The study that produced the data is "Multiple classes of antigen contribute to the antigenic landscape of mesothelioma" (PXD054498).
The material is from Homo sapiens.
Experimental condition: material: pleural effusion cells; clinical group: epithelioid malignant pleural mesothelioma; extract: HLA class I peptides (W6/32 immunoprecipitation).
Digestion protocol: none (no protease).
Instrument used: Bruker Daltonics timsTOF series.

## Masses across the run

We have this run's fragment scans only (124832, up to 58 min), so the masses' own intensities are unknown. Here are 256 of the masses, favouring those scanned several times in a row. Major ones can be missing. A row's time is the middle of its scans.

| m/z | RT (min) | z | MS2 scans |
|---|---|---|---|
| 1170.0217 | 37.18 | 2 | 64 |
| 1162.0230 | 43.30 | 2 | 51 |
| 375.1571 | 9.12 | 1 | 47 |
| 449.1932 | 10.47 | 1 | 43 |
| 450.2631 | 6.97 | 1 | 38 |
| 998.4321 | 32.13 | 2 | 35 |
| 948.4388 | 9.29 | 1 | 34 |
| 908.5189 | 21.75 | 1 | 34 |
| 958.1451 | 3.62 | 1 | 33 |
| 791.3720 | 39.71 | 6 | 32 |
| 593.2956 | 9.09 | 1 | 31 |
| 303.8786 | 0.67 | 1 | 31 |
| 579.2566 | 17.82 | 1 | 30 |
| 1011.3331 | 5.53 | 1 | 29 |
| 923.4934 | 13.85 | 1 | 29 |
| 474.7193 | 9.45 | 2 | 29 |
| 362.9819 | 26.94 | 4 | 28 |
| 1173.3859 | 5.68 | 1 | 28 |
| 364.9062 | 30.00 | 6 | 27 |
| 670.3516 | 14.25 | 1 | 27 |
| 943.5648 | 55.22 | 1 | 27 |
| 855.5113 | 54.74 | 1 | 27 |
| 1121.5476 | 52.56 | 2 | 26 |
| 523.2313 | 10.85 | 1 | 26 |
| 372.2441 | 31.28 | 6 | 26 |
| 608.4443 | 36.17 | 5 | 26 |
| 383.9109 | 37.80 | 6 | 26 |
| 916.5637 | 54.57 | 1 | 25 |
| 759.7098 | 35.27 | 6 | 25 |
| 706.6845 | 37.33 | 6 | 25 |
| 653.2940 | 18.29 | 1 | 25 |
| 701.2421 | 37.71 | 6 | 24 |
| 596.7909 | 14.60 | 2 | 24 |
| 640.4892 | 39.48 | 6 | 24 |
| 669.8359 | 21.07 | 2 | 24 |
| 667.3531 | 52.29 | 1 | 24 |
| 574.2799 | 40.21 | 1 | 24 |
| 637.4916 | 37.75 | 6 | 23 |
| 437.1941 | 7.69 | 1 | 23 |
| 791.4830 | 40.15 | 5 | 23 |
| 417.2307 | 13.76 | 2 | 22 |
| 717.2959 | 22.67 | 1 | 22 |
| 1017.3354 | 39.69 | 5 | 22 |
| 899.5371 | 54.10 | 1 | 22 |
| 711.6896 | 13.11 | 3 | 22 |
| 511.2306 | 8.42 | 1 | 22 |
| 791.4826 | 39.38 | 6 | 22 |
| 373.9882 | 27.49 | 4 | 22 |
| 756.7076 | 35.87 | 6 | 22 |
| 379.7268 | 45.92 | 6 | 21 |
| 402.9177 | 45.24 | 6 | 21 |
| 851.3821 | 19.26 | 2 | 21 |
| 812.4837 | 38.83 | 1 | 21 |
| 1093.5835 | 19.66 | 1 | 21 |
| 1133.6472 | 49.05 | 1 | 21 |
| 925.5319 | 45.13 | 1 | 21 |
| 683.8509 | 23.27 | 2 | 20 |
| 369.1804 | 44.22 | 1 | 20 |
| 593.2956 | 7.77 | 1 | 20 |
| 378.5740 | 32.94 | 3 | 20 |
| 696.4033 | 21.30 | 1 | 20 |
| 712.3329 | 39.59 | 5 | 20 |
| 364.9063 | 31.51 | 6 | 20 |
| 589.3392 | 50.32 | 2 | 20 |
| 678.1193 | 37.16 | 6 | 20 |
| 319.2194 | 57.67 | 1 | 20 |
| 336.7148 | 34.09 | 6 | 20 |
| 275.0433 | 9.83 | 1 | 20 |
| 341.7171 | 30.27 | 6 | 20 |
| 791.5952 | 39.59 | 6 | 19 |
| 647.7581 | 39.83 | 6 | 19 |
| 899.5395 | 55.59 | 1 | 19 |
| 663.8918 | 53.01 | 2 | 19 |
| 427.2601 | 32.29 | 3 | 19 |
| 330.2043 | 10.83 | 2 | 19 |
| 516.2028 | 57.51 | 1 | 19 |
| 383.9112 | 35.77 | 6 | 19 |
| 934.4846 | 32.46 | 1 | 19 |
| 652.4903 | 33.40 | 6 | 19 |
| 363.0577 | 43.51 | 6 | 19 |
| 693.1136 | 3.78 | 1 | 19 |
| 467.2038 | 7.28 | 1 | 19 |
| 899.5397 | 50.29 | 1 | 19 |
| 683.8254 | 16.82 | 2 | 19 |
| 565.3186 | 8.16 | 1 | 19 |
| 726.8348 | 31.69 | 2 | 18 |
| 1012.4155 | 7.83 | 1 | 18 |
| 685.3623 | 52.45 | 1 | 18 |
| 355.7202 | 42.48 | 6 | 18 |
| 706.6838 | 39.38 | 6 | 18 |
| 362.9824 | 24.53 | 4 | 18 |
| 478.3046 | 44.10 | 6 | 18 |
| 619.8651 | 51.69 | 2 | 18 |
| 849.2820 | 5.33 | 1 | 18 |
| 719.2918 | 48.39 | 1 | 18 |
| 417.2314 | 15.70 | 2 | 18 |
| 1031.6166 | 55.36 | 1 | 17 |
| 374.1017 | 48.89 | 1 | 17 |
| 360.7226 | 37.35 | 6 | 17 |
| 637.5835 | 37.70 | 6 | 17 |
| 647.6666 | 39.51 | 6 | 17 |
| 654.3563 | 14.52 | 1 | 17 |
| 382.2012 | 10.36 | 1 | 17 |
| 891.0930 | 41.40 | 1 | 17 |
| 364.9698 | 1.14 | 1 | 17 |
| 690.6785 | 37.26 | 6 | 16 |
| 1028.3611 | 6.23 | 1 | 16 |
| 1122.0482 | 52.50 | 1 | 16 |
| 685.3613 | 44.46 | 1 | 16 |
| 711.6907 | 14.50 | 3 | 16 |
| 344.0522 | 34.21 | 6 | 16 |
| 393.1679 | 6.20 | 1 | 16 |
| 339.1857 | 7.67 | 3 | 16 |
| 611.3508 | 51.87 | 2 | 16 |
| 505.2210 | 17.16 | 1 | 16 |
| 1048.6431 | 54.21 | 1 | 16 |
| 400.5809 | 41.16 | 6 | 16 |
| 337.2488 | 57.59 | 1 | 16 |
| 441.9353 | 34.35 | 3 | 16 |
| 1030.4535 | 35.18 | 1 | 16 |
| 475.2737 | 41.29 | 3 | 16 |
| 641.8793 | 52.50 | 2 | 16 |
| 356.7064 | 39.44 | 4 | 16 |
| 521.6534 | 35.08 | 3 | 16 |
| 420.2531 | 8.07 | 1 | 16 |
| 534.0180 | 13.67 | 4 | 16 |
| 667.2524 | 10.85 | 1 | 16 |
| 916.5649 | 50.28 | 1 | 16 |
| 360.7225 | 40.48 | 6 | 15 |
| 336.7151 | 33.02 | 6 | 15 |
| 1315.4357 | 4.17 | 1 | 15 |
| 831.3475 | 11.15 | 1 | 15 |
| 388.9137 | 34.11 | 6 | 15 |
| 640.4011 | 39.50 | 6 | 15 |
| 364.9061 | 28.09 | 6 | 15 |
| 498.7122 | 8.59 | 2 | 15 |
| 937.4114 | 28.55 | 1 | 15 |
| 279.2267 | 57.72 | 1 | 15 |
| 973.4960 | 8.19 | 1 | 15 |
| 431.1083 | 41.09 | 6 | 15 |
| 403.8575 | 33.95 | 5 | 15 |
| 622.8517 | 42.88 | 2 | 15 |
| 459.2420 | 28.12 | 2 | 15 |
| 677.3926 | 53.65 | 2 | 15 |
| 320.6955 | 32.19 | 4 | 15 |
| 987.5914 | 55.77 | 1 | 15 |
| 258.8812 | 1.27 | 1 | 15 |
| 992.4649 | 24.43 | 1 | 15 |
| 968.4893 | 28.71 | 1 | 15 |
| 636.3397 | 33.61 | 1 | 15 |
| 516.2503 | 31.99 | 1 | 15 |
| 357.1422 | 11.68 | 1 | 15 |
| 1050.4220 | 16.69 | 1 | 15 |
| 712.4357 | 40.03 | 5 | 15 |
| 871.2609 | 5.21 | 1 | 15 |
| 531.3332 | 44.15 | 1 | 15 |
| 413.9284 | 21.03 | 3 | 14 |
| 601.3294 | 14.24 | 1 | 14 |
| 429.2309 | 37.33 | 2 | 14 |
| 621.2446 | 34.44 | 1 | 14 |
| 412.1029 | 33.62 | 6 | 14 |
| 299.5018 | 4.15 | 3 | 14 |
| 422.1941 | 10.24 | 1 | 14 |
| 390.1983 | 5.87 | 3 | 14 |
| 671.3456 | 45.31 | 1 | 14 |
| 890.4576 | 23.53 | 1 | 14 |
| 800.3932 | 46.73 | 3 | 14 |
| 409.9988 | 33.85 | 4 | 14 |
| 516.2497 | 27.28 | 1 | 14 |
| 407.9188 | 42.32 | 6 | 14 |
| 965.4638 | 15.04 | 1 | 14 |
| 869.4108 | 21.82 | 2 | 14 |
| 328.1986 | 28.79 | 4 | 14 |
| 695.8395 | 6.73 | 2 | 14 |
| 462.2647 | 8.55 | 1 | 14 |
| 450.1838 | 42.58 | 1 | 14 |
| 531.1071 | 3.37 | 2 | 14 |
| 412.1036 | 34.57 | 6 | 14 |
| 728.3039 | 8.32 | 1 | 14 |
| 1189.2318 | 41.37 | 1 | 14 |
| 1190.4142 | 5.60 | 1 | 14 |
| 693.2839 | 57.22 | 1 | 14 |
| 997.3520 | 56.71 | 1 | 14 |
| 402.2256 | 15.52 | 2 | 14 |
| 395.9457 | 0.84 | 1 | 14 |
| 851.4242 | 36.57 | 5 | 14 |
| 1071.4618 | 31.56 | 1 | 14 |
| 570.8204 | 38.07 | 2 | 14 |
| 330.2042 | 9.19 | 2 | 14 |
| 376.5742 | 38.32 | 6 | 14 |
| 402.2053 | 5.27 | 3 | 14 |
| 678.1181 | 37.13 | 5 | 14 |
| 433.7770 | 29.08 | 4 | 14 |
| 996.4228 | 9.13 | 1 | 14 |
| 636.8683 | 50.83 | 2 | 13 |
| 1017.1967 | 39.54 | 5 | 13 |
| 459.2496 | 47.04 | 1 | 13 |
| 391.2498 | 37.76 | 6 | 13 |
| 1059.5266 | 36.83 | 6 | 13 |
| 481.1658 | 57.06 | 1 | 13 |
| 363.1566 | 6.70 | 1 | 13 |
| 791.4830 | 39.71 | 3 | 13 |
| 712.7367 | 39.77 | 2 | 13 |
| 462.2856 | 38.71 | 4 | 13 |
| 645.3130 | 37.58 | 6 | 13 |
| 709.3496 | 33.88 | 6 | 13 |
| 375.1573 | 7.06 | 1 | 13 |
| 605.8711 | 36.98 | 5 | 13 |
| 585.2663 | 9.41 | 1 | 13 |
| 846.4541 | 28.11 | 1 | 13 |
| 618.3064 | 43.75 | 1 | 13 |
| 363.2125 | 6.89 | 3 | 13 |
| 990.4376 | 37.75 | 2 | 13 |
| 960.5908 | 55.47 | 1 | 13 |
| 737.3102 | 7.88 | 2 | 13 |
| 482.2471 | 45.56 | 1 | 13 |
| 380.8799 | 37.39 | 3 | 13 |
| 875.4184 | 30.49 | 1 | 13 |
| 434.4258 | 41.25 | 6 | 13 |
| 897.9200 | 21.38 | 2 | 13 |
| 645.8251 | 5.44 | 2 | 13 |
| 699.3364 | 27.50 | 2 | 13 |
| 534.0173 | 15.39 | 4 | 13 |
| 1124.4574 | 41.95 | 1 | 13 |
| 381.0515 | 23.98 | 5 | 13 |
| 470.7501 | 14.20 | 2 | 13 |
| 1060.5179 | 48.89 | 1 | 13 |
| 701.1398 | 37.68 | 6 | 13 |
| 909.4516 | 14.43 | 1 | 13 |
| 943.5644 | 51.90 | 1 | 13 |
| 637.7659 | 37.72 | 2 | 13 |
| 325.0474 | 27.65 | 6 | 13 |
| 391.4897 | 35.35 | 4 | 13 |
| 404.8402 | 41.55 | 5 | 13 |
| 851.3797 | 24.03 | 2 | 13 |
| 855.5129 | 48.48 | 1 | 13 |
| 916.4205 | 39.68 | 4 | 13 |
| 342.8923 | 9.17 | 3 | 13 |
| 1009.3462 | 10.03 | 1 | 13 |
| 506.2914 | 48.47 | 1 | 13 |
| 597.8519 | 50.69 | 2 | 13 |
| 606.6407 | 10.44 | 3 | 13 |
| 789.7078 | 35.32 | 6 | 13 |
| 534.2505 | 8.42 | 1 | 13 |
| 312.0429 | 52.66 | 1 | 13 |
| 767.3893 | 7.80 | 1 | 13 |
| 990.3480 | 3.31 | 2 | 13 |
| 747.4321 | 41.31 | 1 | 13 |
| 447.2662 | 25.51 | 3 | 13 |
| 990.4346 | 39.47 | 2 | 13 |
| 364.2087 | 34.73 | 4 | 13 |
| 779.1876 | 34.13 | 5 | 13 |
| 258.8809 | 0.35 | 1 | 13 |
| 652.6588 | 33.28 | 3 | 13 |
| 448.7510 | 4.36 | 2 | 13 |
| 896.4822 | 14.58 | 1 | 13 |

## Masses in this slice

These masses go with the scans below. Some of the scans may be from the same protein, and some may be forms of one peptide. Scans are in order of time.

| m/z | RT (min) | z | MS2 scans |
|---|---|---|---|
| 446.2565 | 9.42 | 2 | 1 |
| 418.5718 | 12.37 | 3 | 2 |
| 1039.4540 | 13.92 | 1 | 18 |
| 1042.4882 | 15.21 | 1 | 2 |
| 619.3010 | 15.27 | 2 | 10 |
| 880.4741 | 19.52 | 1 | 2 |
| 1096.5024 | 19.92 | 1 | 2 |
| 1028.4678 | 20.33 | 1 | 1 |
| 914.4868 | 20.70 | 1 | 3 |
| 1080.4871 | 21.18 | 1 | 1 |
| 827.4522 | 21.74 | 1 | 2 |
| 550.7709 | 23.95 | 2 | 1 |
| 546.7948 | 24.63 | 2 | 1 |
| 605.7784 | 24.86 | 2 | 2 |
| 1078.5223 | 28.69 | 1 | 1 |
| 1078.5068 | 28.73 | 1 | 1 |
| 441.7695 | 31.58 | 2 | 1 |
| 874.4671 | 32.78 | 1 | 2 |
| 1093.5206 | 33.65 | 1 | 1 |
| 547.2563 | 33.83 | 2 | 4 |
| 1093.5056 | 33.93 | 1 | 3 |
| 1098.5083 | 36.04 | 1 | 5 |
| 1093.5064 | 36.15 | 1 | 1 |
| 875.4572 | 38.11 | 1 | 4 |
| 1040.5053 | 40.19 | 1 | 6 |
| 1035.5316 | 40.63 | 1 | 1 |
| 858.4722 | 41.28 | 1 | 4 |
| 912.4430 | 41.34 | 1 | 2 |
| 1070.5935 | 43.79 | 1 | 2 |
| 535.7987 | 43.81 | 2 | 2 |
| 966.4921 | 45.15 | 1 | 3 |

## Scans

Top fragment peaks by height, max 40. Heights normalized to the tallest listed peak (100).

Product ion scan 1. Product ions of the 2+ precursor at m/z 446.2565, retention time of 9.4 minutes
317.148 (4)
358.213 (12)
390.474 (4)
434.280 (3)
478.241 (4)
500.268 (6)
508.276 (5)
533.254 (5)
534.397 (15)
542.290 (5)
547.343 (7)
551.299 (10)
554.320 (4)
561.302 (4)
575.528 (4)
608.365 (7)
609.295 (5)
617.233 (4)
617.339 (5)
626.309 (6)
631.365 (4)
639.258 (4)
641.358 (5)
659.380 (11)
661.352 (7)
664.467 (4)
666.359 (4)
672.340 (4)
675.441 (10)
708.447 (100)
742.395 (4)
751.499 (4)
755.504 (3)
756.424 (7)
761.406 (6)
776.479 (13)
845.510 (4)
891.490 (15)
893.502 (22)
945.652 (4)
Peak labels:
542.29	b5-H2O
547.34	y5
641.36	b6-H2O
659.38	b6
675.44	y6
742.40	b7-H2O
776.48	y7
Peptide: DTKSKVTL (very strong)
Source protein: Cold shock domain-containing protein E1 (CSDE1, O75534)

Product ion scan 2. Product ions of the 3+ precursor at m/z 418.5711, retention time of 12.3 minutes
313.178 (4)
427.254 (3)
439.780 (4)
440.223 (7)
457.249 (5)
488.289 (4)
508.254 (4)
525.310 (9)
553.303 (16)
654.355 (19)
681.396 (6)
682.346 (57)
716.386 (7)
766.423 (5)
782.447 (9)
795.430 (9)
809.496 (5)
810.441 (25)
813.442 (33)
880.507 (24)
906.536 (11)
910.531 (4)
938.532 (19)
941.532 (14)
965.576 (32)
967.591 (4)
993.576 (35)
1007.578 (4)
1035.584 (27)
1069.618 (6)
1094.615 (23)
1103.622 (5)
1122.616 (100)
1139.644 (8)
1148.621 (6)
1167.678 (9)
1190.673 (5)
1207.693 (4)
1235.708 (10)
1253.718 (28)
Peak labels:
313.18	b3
440.22	PGRE internal
488.29	b9-H2O++
553.30	b10-NH3++
682.35	PGREIE internal
716.39	y6
795.43	y7-H2O
813.44	y7
880.51	b8
941.53	y8
965.58	a9
993.58	b9
1069.62	y9
1094.62	a10
1122.62	b10
1253.72	precursor
Peptide: SPKKPGREIEL (strong)
Source protein: Tubulin-specific chaperone E (TBCE, Q15813)

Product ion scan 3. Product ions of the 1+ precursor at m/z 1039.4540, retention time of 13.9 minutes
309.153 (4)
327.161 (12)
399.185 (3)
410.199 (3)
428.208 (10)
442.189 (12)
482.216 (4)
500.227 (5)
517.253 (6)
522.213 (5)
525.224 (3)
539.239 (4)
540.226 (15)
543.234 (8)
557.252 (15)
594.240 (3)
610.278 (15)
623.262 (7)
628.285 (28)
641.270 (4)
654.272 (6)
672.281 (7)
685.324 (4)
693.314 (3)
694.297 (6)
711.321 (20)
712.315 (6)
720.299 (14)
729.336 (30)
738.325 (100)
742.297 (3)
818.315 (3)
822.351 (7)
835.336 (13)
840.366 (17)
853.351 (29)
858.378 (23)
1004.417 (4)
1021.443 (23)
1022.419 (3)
Peak labels:
309.15	PTQ-H2O internal
327.16	PTQ internal
399.19	b4
428.21	PTQT internal
442.19	DPTQ internal
482.22	b5-H2O
500.23	b5
522.21	y4-H2O
540.23	y4
557.25	PTQTE internal
610.28	b6-H2O
623.26	y5-H2O
628.29	b6
641.27	y5
711.32	b7-H2O
712.32	b7-NH3
729.34	b7
738.33	y6
835.34	y7-H2O
840.37	b8-H2O
853.35	y7
858.38	b8
1021.44	precursor-H2O
1022.42	precursor-NH3
Peptide: SVDPTQTEY (very strong)
Source protein: Cold shock domain-containing protein E1 (CSDE1, O75534)

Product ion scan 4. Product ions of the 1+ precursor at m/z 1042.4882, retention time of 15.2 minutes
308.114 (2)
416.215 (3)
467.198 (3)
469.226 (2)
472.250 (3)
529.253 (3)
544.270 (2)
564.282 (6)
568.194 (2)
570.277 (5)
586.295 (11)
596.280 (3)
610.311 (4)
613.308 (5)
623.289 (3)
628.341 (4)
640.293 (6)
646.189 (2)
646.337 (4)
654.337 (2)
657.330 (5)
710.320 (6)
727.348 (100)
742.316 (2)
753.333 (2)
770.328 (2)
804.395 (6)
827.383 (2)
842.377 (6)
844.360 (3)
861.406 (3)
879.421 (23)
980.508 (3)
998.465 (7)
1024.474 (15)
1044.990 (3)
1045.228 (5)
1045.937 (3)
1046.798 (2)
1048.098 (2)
Peak labels:
586.30	b5
596.28	y5-NH3
613.31	y5
640.29	b6-NH3
657.33	b6
710.32	y6-NH3
727.35	y6
804.40	b7
842.38	y7
861.41	b8
1024.47	precursor-H2O
Peptide: VTDNRAFGY (very strong)
Source protein: Disabled homolog 2 (DAB2, P98082)

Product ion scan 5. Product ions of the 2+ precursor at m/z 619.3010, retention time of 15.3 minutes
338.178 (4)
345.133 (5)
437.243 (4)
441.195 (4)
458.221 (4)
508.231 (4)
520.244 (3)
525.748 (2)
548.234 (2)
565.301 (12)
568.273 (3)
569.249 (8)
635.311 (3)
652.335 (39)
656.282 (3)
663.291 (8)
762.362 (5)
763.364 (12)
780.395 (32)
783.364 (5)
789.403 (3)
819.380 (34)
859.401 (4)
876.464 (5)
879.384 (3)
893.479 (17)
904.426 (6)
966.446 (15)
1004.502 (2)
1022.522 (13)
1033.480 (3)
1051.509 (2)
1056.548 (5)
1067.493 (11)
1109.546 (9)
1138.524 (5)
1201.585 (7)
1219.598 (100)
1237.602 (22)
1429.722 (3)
Peak labels:
338.18	y2
345.13	b3
437.24	y3
441.20	b4-NH3
458.22	b4
520.24	b9-NH3++
565.30	y4
568.27	b5-H2O
569.25	b5-NH3
635.31	y5-NH3
652.34	y5
656.28	b6-NH3
762.36	y6-H2O
763.36	y6-NH3
780.40	y6
783.36	b7-H2O
876.46	y7-NH3
893.48	y7
1004.50	y8-H2O
1022.52	y8
1056.55	b9
1109.55	y9
1237.60	precursor
Peptide: QSELQSQVRY (strong)
Source protein: LIM and SH3 domain protein 1 (LASP1, Q14847)

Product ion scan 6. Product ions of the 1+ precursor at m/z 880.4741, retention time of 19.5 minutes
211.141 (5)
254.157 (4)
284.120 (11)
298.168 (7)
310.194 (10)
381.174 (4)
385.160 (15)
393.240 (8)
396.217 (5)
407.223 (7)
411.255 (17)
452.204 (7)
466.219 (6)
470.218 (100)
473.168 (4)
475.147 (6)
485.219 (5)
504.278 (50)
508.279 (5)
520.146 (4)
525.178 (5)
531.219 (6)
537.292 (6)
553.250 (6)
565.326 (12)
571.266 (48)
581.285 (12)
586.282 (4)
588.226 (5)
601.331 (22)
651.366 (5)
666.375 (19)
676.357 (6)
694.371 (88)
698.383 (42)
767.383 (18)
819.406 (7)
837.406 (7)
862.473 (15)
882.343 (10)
Peak labels:
211.14	b2
284.12	PGE internal
298.17	PVT internal
381.17	PGEP internal
385.16	TPGE internal
393.24	b4-H2O
411.26	b4
452.20	y5-H2O
470.22	y5
553.25	y6-H2O
565.33	b6
571.27	y6
581.29	PVTPGE internal
666.38	a7
676.36	b7-H2O
694.37	b7
767.38	y8
Peptide: LPVTPGEPA (very strong)
Source protein: Immunoglobulin kappa variable 2D-28 (IGKV2D-28, P01615) (or a close relative)

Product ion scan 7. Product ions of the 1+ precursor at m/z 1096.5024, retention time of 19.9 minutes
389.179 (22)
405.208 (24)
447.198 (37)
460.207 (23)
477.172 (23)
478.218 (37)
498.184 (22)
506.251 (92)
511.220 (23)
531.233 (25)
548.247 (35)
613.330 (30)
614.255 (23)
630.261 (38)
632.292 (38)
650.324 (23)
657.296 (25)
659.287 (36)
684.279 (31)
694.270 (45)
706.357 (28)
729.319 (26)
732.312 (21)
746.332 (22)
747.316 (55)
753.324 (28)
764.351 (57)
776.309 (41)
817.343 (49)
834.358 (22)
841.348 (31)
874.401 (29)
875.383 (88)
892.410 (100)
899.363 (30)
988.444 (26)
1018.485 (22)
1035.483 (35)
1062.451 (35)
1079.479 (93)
Peak labels:
447.20	y3
460.21	b4-H2O
478.22	b4
531.23	y4-NH3
548.25	y4
632.29	b6-H2O
650.32	b6
746.33	b7-H2O
747.32	b7-NH3
764.35	b7
817.34	y7-NH3
834.36	y7
874.40	b8-H2O
875.38	b8-NH3
892.41	b8
1079.48	precursor-NH3
Peptide: VYNTATNQW (very strong)
Source protein: Host cell factor 1 (HCFC1, P51610) (or a close relative)

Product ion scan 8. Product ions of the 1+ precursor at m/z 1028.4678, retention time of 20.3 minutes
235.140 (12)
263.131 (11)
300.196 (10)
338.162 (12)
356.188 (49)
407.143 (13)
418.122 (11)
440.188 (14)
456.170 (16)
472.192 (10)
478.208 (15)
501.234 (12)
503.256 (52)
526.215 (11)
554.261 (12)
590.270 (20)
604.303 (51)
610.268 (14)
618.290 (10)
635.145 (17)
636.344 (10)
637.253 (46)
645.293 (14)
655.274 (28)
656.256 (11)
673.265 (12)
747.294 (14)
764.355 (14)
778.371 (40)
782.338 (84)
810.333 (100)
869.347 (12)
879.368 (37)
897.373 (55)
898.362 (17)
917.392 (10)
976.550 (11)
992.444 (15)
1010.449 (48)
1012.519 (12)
Peak labels:
356.19	y3
407.14	b4-H2O
503.26	y4
526.22	b5
604.30	y5
655.27	b6-H2O
673.27	b6
778.37	y7
782.34	a7
810.33	b7
879.37	b8-H2O
897.37	b8
898.36	b8 isotope
1010.45	precursor-H2O
Peptide: SYSSTFHSL (very strong)
Source protein: NBPF family member NBPF8 (NBPF8, Q3BBV2) (or a close relative)

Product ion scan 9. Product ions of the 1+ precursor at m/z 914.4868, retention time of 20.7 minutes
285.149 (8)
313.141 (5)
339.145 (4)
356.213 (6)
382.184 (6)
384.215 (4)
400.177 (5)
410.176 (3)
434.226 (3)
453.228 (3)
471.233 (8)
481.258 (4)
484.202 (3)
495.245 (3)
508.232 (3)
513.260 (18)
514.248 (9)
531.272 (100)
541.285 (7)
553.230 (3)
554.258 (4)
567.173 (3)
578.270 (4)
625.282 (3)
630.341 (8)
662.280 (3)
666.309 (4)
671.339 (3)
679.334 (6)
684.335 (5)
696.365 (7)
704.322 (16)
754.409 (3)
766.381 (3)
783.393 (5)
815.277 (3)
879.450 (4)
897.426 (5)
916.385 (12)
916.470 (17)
Peak labels:
285.15	b3
384.22	b4
400.18	PNTS internal
434.23	y4
481.26	b5
513.26	y5-H2O
514.25	y5-NH3
531.27	y5
578.27	b6-NH3
630.34	y6
679.33	b7-NH3
696.37	b7
766.38	b8-NH3
783.39	b8
897.43	precursor-NH3
Peptide: VANVPNTSL (strong) / GIGGVPQSVT (very weak)
Another sequence also explains some of the peaks.
Source protein: Transcriptional repressor p66-alpha (GATAD2A, Q86YP4)

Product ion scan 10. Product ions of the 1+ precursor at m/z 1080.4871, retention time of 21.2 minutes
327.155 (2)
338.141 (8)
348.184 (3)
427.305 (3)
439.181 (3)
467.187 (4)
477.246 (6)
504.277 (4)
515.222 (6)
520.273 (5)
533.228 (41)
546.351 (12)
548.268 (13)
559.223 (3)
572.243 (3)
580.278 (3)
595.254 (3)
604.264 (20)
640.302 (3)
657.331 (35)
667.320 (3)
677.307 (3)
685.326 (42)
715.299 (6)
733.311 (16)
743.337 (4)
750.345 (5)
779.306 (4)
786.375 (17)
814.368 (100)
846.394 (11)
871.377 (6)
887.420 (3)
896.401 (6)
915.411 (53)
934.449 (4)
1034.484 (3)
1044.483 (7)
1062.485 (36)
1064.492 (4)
Peak labels:
338.14	EAH internal
348.18	b3
467.19	EAHE internal
515.22	y4-H2O
520.27	a5
533.23	y4
548.27	b5
604.26	y5
657.33	a6
667.32	b6-H2O
685.33	b6
715.30	y6-H2O
733.31	y6
786.38	a7
814.37	b7
846.39	y7
887.42	a8
915.41	b8
1062.49	precursor-H2O
Peptide: AYLEAHETF (very strong)
Source protein: Nuclear pore complex protein Nup107 (NUP107, P57740)

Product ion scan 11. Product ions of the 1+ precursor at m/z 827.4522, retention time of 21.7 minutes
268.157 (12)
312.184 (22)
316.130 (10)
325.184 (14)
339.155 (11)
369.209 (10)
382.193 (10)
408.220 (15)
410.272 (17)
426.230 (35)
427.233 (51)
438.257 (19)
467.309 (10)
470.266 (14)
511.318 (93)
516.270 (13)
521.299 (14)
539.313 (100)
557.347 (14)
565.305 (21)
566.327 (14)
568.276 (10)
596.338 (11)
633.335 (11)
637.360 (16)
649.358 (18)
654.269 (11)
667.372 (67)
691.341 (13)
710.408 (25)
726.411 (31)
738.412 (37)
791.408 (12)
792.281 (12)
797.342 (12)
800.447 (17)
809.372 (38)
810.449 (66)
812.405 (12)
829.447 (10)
Peak labels:
312.18	b3
325.18	PLGG internal
369.21	b4
408.22	b5-H2O
426.23	b5
511.32	a6
516.27	y6
521.30	b6-H2O
539.31	b6
566.33	PLGGIQ internal
649.36	b7-H2O
667.37	b7
710.41	a8
726.41	y8
738.41	b8
Peptide: TPLGGIQAA (very strong)
Source protein: Lamina-associated polypeptide 2, isoform alpha (TMPO, P42166)

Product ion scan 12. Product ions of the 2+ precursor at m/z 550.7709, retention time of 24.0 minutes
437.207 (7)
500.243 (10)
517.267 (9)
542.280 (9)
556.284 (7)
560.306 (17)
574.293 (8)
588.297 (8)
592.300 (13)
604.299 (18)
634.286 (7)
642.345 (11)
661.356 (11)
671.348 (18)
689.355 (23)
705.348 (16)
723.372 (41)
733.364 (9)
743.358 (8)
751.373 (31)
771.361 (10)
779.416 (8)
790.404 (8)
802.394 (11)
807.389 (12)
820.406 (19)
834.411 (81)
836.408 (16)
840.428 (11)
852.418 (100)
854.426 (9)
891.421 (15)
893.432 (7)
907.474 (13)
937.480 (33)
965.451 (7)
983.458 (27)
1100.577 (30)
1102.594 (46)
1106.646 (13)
Peak labels:
500.24	b4-NH3
517.27	b4
542.28	precursor-NH3++
604.30	b5
689.36	PKQSFT internal
723.37	a6
733.36	b6-H2O
751.37	b6
834.41	b7-H2O
840.43	y7
852.42	b7
937.48	y8
965.45	b8-H2O
983.46	b8
Peptide: YPKQSFTMV (very strong)
Source protein: LIM and SH3 domain protein 1 (LASP1, Q14847)

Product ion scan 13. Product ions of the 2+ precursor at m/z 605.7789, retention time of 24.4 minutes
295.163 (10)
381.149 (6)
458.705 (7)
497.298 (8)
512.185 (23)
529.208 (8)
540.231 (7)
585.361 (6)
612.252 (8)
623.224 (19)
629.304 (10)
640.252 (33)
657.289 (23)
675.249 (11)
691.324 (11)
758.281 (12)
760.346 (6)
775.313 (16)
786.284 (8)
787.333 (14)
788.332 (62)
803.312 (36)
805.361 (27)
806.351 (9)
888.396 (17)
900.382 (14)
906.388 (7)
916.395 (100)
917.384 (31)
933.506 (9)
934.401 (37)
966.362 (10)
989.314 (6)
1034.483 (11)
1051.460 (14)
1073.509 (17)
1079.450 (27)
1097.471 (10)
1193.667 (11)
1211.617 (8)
Peak labels:
295.16	y2
381.15	QDH internal
458.71	b7++
512.19	QDHM internal
540.23	b8++
629.30	a5
640.25	b5-NH3
657.29	b5
691.32	y5
760.35	a6
788.33	b6
806.35	y6
888.40	a7
916.40	b7
917.38	y7-NH3
934.40	y7
1051.46	a8
1079.45	b8
1097.47	y8
Peptide: LYQDHMQYI (very strong)
Source protein: Protein Wnt-5a (WNT5A, P41221)

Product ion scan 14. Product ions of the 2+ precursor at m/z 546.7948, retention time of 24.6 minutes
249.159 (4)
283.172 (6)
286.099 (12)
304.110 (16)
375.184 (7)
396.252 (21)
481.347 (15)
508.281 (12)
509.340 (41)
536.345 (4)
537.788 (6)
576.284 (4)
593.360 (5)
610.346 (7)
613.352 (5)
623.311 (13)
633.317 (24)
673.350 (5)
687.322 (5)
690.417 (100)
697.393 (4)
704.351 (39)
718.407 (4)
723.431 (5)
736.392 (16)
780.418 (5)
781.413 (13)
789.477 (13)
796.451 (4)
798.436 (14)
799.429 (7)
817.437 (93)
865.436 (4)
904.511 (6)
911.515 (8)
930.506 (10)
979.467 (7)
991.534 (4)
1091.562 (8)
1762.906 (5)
Peak labels:
283.17	PGK internal
286.10	b3-H2O
304.11	b3
396.25	PGKL internal
509.34	PGKLI internal
536.35	y4
537.79	precursor-H2O++
593.36	y5
690.42	y6
780.42	b8-H2O
781.41	b8-NH3
789.48	y7
798.44	b8
799.43	b8 isotope
904.51	y8
911.52	b9
991.53	y9
Peptide: TSDVPGKLIY (very strong)
Source protein: Integrin beta-2 (ITGB2, P05107)

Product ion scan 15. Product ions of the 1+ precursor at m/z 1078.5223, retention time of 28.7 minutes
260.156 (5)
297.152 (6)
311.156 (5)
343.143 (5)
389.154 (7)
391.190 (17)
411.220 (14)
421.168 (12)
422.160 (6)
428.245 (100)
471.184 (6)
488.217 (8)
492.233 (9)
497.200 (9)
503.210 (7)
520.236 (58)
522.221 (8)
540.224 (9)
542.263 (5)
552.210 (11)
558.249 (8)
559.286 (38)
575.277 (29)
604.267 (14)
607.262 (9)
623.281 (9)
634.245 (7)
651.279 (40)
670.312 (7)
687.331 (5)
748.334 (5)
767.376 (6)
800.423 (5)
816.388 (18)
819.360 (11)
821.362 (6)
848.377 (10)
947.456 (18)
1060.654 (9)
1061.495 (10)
Peak labels:
260.16	y2
297.15	PAQ internal
391.19	b3
411.22	y4-NH3
421.17	YQE internal
428.25	y4
503.21	b4-NH3
520.24	b4
542.26	y5-NH3
552.21	YQEM internal
559.29	y5
623.28	a5
634.25	b5-NH3
651.28	b5
670.31	y6-H2O
748.33	b6
816.39	y7
819.36	b7
1061.50	precursor-NH3
Peptide: VYQEMPAQL (very strong)
Source protein: 2-oxoisovalerate dehydrogenase subunit alpha, mitochondrial (BCKDHA, P12694)

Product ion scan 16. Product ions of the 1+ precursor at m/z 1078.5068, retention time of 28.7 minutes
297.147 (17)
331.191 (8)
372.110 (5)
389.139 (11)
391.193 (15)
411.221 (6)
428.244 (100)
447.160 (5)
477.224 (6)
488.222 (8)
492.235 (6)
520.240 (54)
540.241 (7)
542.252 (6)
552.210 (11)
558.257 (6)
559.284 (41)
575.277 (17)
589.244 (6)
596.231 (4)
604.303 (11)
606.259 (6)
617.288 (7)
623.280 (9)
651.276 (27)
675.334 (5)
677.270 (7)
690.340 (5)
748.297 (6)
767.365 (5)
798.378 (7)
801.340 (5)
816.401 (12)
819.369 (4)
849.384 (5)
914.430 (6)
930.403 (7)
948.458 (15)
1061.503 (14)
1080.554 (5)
Same precursor as scan 15 and at about the same time. The peaks in common include scan 15's b3, b4, b5, b7, y4, y5 and y7.
Peak labels:
331.19	y3
389.14	QEM internal
391.19	b3
411.22	y4-NH3
428.24	y4
492.24	a4
520.24	b4
542.25	y5-NH3
552.21	YQEM internal
559.28	y5
623.28	a5
651.28	b5
748.30	b6
798.38	y7-H2O
801.34	b7-H2O
816.40	y7
819.37	b7
930.40	b8-NH3
1061.50	precursor-NH3
Peptide: VYQEMPAQL (very strong)
Source protein: 2-oxoisovalerate dehydrogenase subunit alpha, mitochondrial (BCKDHA, P12694)

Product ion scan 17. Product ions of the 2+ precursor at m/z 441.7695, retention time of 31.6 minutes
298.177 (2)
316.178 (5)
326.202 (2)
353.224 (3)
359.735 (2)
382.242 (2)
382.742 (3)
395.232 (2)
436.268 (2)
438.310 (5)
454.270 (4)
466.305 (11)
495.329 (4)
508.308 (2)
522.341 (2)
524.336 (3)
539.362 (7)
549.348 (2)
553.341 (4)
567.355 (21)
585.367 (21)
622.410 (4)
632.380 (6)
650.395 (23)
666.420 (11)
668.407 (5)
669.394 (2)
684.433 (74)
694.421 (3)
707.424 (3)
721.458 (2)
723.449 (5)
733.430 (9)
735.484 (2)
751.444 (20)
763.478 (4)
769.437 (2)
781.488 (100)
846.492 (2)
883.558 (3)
Peak labels:
298.18	b3
316.18	y3
353.22	PVR internal
382.24	y7-H2O++
382.74	y7-NH3++
436.27	b4-H2O
454.27	b4
466.31	PVRL internal
539.36	a5
549.35	b5-H2O
567.36	b5
585.37	y5
650.40	PVRLPS internal
666.42	y6-H2O
684.43	y6
723.45	a7
733.43	b7-H2O
751.44	b7
763.48	y7-H2O
781.49	y7
Peptide: TPVRLPSI (strong)
Source protein: Interferon regulatory factor 1 (IRF1, P10914)

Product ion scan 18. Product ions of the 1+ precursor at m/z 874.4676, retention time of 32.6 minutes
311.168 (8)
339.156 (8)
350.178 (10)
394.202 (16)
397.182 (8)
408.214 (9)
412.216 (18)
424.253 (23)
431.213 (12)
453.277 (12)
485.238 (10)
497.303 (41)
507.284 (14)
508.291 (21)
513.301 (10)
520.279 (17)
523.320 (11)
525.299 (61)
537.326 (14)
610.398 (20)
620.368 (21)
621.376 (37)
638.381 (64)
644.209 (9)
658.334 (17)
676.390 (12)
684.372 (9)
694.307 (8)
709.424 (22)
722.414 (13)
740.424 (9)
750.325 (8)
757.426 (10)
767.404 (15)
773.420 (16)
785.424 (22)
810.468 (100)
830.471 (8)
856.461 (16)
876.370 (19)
Peak labels:
311.17	PVGG internal
350.18	y3
394.20	b5-H2O
412.22	b5
424.25	PVGGL internal
497.30	a6
507.28	b6-H2O
513.30	y6-CH4SO
520.28	y5
525.30	b6
610.40	a7
620.37	b7-H2O
638.38	b7
709.42	y8-CH4SO
757.43	a8
767.40	b8-H2O
773.42	y8
785.42	b8
810.47	precursor-CH4SO
856.46	precursor-H2O
Peptide: TPVGGLLM[+15.9949]A (very strong)
Source protein: Complex I assembly factor TIMMDC1, mitochondrial (TIMMDC1, Q9NPL8)

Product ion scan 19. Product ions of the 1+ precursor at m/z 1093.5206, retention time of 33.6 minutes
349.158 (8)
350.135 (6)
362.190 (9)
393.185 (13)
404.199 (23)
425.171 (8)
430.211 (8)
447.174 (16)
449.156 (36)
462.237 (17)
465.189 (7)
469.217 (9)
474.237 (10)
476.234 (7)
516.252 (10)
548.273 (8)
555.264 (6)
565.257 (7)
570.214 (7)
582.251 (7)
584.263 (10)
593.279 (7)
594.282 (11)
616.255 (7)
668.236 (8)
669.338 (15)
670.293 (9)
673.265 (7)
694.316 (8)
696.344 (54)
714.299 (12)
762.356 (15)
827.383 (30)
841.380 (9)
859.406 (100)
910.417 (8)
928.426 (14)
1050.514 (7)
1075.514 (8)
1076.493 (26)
Peak labels:
349.16	PHN internal
462.24	PHNL internal
469.22	b4
593.28	PHNLM internal
696.34	b6
762.36	y6
827.38	b7
859.41	y7
910.42	b8-H2O
928.43	b8
Peptide: AYPHNLMTF (strong)
Source protein: Translocating chain-associated membrane protein 1 (TRAM1, Q15629)

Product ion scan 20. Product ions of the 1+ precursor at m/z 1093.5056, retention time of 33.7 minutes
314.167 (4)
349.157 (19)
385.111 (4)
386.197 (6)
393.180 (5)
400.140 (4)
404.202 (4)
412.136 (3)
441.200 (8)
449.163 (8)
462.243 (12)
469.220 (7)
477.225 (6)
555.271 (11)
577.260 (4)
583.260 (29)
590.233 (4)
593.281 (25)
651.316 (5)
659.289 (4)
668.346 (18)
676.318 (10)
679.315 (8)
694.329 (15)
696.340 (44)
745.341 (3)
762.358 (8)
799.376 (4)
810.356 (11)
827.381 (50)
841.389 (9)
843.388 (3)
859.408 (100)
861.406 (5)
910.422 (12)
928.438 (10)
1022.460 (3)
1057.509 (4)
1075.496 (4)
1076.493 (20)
Same precursor as scan 19 and at about the same time. Recurring here: that scan's b4, b6, b7, b8, y6 and y7.
Peak labels:
349.16	PHN internal
462.24	PHNL internal
469.22	b4
555.27	a5
583.26	b5
593.28	PHNLM internal
668.35	a6
679.32	b6-NH3
694.33	PHNLMT internal
696.34	b6
745.34	y6-NH3
762.36	y6
810.36	b7-NH3
827.38	b7
841.39	y7-H2O
859.41	y7
910.42	b8-H2O
928.44	b8
1022.46	y8
1075.50	precursor-H2O
1076.49	precursor-NH3
Peptide: AYPHNLMTF (very strong)
Source protein: Translocating chain-associated membrane protein 1 (TRAM1, Q15629)

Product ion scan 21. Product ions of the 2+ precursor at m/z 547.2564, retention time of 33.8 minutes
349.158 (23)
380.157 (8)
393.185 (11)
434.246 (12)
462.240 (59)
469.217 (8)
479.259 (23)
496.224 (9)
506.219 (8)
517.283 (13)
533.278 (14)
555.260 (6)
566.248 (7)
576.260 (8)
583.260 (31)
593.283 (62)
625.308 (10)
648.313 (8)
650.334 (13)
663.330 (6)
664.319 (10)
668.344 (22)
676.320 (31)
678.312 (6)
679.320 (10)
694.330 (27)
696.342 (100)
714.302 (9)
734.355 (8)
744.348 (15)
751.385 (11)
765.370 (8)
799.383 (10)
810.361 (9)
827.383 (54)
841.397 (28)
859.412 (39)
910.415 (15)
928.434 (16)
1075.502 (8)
Same neutral mass as scan 20, in a different charge state and at about the same time. The peaks in common include that scan's b4, b5, b6, b7, b8 and y7.
Peak labels:
349.16	PHN internal
380.16	y3-H2O
462.24	PHNL internal
469.22	b4
496.22	HNLM internal
555.26	a5
583.26	b5
593.28	PHNLM internal
625.31	y5
668.34	a6
679.32	b6-NH3
694.33	PHNLMT internal
696.34	b6
744.35	y6-H2O
799.38	a7
810.36	b7-NH3
827.38	b7
841.40	y7-H2O
859.41	y7
910.42	b8-H2O
928.43	b8
Peptide: AYPHNLMTF (very strong)
Source protein: Translocating chain-associated membrane protein 1 (TRAM1, Q15629)

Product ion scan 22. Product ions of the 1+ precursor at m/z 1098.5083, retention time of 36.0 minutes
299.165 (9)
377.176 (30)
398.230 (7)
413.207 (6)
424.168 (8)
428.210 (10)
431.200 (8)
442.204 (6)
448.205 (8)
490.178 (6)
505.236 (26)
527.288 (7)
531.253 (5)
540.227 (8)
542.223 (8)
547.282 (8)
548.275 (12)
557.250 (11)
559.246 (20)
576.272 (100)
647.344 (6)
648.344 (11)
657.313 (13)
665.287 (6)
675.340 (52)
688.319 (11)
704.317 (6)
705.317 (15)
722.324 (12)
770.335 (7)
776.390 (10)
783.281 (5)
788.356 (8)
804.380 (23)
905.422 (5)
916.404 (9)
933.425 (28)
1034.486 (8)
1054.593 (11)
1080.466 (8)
Peak labels:
299.17	VQA internal
377.18	b3
398.23	VQAV internal
424.17	y3
428.21	QAVE internal
505.24	b4
548.28	a5
559.25	b5-NH3
576.27	b5
647.34	a6
675.34	b6
704.32	y6-H2O
722.32	y6
776.39	a7
804.38	b7
905.42	a8
916.40	b8-NH3
933.43	b8
Peptide: NYVQAVEEF (very strong)
Source protein: Nuclear autoantigenic sperm protein (NASP, P49321)

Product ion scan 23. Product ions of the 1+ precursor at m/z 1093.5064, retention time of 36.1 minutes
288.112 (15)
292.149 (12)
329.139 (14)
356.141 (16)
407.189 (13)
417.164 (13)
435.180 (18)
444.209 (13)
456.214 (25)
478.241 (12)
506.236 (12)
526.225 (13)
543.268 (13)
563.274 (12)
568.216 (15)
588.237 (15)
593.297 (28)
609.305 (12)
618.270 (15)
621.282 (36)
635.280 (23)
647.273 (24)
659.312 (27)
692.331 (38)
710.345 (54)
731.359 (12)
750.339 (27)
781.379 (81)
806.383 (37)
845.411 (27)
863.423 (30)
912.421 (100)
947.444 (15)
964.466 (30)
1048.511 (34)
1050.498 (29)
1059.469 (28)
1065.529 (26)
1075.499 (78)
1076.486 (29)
Peak labels:
288.11	b3
407.19	a4
417.16	b4-H2O
435.18	b4
478.24	KFAM internal
563.27	b5
659.31	y5
692.33	b6-H2O
710.35	b6
781.38	b7
806.38	y6
912.42	b8
1075.50	precursor-H2O
1076.49	precursor-NH3
Peptide: ATDFKFAMY (strong)
Source protein: G1/S-specific cyclin-D2 (CCND2, P30279)

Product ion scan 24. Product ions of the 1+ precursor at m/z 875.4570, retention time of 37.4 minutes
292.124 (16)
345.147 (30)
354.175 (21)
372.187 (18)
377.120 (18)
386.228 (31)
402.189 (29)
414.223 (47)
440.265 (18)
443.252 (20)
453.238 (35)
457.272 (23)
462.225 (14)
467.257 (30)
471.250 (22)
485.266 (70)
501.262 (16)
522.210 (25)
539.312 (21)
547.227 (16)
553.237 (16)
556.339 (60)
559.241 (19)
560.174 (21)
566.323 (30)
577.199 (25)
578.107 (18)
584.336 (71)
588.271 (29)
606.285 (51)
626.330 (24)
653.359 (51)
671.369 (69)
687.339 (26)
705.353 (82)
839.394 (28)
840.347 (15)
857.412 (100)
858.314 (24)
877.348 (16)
Peak labels:
292.12	y2
414.22	b5
443.25	a6
453.24	b6-H2O
462.23	y4
471.25	b6
556.34	a7
566.32	b7-H2O
584.34	b7
588.27	y6-H2O
606.29	y6
653.36	b8-H2O
671.37	b8
687.34	y7-H2O
705.35	y7
Peptide: VAVGSGLSW (very strong)
Source protein: Nucleoporin Nup37 (NUP37, Q8NFH4)

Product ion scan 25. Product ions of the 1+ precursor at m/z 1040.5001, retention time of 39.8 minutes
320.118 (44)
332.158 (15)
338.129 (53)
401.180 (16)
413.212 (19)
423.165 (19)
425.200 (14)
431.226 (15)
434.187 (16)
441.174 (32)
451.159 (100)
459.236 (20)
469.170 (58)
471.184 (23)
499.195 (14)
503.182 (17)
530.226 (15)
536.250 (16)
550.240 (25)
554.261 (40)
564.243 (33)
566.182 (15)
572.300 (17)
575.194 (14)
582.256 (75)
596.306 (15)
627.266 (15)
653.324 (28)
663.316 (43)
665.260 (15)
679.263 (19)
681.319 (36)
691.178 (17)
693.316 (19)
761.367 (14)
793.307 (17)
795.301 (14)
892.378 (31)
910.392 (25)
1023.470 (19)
Peak labels:
332.16	SMI internal
338.13	b3
431.23	SMIV internal
441.17	a4
451.16	b4-H2O
469.17	b4
554.26	a5
564.24	b5-H2O
582.26	b5
653.32	a6
663.32	b6-H2O
681.32	b6
892.38	b8-NH3
1023.47	precursor-NH3
Peptide: SYSMIVNNL (very strong)
Source protein: Calcyclin-binding protein (CACYBP, Q9HB71)

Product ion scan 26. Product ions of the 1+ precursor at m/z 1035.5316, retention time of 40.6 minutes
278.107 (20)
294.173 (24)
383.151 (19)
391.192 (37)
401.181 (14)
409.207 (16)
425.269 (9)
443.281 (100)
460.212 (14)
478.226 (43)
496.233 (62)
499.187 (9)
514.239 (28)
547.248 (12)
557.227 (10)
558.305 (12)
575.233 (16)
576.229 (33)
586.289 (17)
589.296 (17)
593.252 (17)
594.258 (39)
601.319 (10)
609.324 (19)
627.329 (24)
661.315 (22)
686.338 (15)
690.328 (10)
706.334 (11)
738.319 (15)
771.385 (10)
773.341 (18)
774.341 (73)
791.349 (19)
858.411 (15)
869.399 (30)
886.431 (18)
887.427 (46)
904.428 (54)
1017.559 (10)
Peak labels:
278.11	b2
391.19	b3
425.27	y4-H2O
443.28	y4
460.21	b4-H2O
478.23	b4
558.31	y5
575.23	b5-H2O
576.23	b5-NH3
593.25	b5
627.33	y6-H2O
773.34	b7-H2O
791.35	b7
886.43	b8-H2O
904.43	b8
Peptide: NYISDPTIL (very strong)
Source protein: Translocating chain-associated membrane protein 1 (TRAM1, Q15629)

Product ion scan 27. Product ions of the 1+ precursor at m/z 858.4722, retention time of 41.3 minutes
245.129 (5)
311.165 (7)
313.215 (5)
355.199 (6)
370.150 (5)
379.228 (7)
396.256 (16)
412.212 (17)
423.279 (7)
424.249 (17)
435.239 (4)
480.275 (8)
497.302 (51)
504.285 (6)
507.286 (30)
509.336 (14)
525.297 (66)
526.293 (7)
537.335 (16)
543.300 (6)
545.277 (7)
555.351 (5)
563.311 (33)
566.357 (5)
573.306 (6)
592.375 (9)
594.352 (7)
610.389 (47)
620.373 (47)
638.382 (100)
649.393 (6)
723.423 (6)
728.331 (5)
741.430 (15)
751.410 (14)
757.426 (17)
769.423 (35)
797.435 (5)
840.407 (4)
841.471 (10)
Relative to scan 18, this peptide measures about 16.00 Da lighter. The peaks in common include scan 18's b5, b6 and b7. Shifted by that mass: that scan's b8 to 769.42, y5 to 504.29, y8 to 757.43.
Peak labels:
245.13	LM internal
311.17	PVGG internal
355.20	b4
412.21	b5
424.25	PVGGL internal
497.30	a6
504.29	y5
507.29	b6-H2O
525.30	b6
526.29	b6 isotope
537.34	PVGGLL internal
610.39	a7
620.37	b7-H2O
638.38	b7
741.43	a8
751.41	b8-H2O
757.43	y8
769.42	b8
841.47	precursor-NH3
Peptide: TPVGGLLMA (very strong)
Source protein: Complex I assembly factor TIMMDC1, mitochondrial (TIMMDC1, Q9NPL8)

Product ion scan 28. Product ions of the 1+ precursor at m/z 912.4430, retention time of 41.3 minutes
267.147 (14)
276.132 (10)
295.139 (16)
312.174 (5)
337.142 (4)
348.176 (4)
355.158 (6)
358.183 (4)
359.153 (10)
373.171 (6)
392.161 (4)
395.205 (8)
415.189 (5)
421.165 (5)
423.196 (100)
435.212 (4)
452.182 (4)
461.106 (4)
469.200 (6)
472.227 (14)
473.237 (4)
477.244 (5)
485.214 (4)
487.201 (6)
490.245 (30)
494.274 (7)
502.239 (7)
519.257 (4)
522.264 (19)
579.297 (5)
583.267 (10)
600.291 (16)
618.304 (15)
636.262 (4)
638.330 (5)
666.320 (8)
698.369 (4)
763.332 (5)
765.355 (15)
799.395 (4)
Peak labels:
267.15	a2
276.13	FQ internal
295.14	b2
359.15	VGSD internal
373.17	y4-H2O
395.21	a3
423.20	b3
472.23	y5-H2O
473.24	y5-H2O isotope
490.25	y5
494.27	a4
522.26	b4
579.30	b5
600.29	y6-H2O
618.30	y6
638.33	a6
666.32	b6
763.33	b7-H2O
765.36	y7
Peptide: FFQVGSDL (very strong)
Source protein: Disintegrin and metalloproteinase domain-containing protein 8 (ADAM8, P78325)

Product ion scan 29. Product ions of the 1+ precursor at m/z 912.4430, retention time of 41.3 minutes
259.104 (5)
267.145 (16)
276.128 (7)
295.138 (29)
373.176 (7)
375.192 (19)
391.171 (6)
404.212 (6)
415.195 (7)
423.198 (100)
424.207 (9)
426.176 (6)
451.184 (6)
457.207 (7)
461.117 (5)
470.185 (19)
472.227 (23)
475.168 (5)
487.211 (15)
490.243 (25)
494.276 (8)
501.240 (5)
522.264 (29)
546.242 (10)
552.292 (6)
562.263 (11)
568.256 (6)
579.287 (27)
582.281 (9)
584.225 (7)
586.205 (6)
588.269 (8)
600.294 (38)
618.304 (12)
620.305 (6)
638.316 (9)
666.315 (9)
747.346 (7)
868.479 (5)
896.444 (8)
The same precursor as scan 28 and at about the same time. Recurring here: scan 28's b2, b3, b4, b5, b6, y5 and y6.
Peak labels:
267.15	a2
276.13	FQ internal
295.14	b2
373.18	y4-H2O
375.19	FQV internal
391.17	y4
423.20	b3
424.21	b3 isotope
472.23	y5-H2O
490.24	y5
494.28	a4
522.26	b4
562.26	b5-NH3
579.29	b5
600.29	y6-H2O
618.30	y6
638.32	a6
666.32	b6
747.35	y7-H2O
Peptide: FFQVGSDL (very strong)
Source protein: Disintegrin and metalloproteinase domain-containing protein 8 (ADAM8, P78325)

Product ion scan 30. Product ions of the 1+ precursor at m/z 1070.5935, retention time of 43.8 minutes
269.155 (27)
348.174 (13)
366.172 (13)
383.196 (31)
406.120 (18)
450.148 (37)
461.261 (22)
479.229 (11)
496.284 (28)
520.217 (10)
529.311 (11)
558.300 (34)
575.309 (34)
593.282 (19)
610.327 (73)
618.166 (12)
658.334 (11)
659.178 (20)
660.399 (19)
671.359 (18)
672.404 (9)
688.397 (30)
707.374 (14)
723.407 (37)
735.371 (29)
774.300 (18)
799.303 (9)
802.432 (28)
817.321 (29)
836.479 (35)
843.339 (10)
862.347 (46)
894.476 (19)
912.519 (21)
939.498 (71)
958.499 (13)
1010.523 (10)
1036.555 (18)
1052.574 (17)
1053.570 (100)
Peak labels:
269.16	y2
348.17	b3
383.20	y3
461.26	b4
479.23	NLNH internal
496.28	y4
558.30	b5-NH3
575.31	b5
593.28	y5-NH3
610.33	y5
660.40	a6
671.36	b6-NH3
688.40	b6
723.41	y6
802.43	b7
836.48	y7
939.50	b8
1052.57	precursor-H2O
1053.57	precursor-NH3
Peptide: AYLLNLNHL (very strong)
Source protein: Translocating chain-associated membrane protein 1 (TRAM1, Q15629)

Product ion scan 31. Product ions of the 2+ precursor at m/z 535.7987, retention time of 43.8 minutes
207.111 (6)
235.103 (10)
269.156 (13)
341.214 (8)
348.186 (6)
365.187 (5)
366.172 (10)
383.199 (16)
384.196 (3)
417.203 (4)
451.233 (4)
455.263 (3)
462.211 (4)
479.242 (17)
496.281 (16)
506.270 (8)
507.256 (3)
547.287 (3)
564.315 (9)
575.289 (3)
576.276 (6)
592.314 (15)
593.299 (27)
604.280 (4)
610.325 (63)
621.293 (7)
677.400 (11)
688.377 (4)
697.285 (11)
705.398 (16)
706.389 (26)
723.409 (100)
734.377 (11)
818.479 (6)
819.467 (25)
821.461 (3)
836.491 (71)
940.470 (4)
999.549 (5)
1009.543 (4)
The same neutral mass as scan 30, at another charge and at about the same time. Shared peaks include scan 30's y2, y3, y4, y5, y6 and y7.
Peak labels:
207.11	a2
235.10	b2
269.16	y2
341.21	LLN internal
348.19	b3
365.19	y3-H2O
366.17	y3-NH3
383.20	y3
384.20	y3 isotope
479.24	y4-NH3
496.28	y4
593.30	y5-NH3
610.33	y5
688.38	b6
706.39	y6-NH3
723.41	y6
819.47	y7-NH3
836.49	y7
999.55	y8
Peptide: AYLLNLNHL (very strong)
Source protein: Translocating chain-associated membrane protein 1 (TRAM1, Q15629)

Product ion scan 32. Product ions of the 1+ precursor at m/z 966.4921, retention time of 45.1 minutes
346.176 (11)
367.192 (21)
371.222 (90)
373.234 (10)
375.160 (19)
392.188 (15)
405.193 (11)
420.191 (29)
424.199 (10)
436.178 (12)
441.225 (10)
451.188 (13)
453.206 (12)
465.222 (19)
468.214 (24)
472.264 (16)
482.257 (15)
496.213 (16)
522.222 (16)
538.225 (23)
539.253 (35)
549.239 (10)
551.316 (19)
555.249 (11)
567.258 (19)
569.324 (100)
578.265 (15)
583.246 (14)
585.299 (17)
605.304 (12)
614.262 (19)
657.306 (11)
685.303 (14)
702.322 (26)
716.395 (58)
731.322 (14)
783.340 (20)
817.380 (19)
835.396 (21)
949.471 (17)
Peak labels:
346.18	FPT internal
367.19	PTPA internal
371.22	y4
472.26	y5
551.32	y6-H2O
569.32	y6
578.27	b5-H2O
716.40	y7
817.38	b8-H2O
835.40	b8
949.47	precursor-NH3
Peptide: SYFPTPAAL (very strong)
Source protein: Folate receptor beta (FOLR2, P14207) (or a close relative)

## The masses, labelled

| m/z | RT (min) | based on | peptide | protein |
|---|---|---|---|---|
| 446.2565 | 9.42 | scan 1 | DTKSKVTL | CSDE1 |
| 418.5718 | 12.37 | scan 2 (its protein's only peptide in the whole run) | SPKKPGREIEL | TBCE (rests on one peptide) |
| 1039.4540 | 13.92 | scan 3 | SVDPTQTEY | CSDE1 |
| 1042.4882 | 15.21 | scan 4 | VTDNRAFGY | DAB2 |
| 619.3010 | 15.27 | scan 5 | QSELQSQVRY | LASP1 |
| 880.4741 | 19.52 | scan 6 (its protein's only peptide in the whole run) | LPVTPGEPA | IGKV2D-28 (or a close relative) (rests on one peptide) |
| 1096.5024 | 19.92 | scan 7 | VYNTATNQW | HCFC1 (or a close relative) |
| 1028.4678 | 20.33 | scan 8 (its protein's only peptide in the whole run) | SYSSTFHSL | NBPF8 (or a close relative) (rests on one peptide) |
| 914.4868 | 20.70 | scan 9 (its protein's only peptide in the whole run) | VANVPNTSL | GATAD2A (rests on one peptide) |
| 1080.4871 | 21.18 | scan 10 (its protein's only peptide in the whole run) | AYLEAHETF | NUP107 (rests on one peptide) |
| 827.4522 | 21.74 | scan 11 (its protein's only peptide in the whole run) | TPLGGIQAA | TMPO (rests on one peptide) |
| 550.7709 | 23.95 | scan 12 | YPKQSFTMV | LASP1 |
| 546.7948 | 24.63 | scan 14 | TSDVPGKLIY | ITGB2 |
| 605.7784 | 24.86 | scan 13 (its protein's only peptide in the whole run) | LYQDHMQYI | WNT5A (rests on one peptide) |
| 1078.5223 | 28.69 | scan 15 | VYQEMPAQL | BCKDHA |
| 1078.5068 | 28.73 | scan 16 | VYQEMPAQL | BCKDHA |
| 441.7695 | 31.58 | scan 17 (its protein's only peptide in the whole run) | TPVRLPSI | IRF1 (rests on one peptide) |
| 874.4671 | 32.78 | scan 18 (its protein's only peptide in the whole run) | TPVGGLLM[+15.9949]A | TIMMDC1 (rests on one peptide) |
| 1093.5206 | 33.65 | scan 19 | AYPHNLMTF | TRAM1 |
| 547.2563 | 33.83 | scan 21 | AYPHNLMTF | TRAM1 |
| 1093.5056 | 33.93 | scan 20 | AYPHNLMTF | TRAM1 |
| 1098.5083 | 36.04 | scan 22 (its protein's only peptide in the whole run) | NYVQAVEEF | NASP (rests on one peptide) |
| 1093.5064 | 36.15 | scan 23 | ATDFKFAMY | CCND2 |
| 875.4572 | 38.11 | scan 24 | VAVGSGLSW | NUP37 |
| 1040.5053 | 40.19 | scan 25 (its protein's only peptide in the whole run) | SYSMIVNNL | CACYBP (rests on one peptide) |
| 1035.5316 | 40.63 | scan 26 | NYISDPTIL | TRAM1 |
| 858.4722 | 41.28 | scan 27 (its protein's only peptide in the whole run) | TPVGGLLMA | TIMMDC1 (rests on one peptide) |
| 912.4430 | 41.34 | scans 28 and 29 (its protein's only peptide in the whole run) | FFQVGSDL | ADAM8 (rests on one peptide) |
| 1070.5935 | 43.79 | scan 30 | AYLLNLNHL | TRAM1 |
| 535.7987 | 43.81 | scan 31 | AYLLNLNHL | TRAM1 |
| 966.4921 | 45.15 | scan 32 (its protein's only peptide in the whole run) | SYFPTPAAL | FOLR2 (or a close relative) (rests on one peptide) |

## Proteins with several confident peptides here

- Scans 1 and 3: 2 peptides of Cold shock domain-containing protein E1 (CSDE1, O75534). These scans cover residues 303-310 and 607-615 of its 798 residues.
- Scans 5 and 12: 2 peptides of LIM and SH3 domain protein 1 (LASP1, Q14847). These scans cover residues 57-65 and 77-86 of its 261 residues.
- Scans 19, 20, 21, 26, 30 and 31: 3 peptides of Translocating chain-associated membrane protein 1 (TRAM1, Q15629). These scans cover residues 144-152, 155-163 and 210-218 of its 374 residues.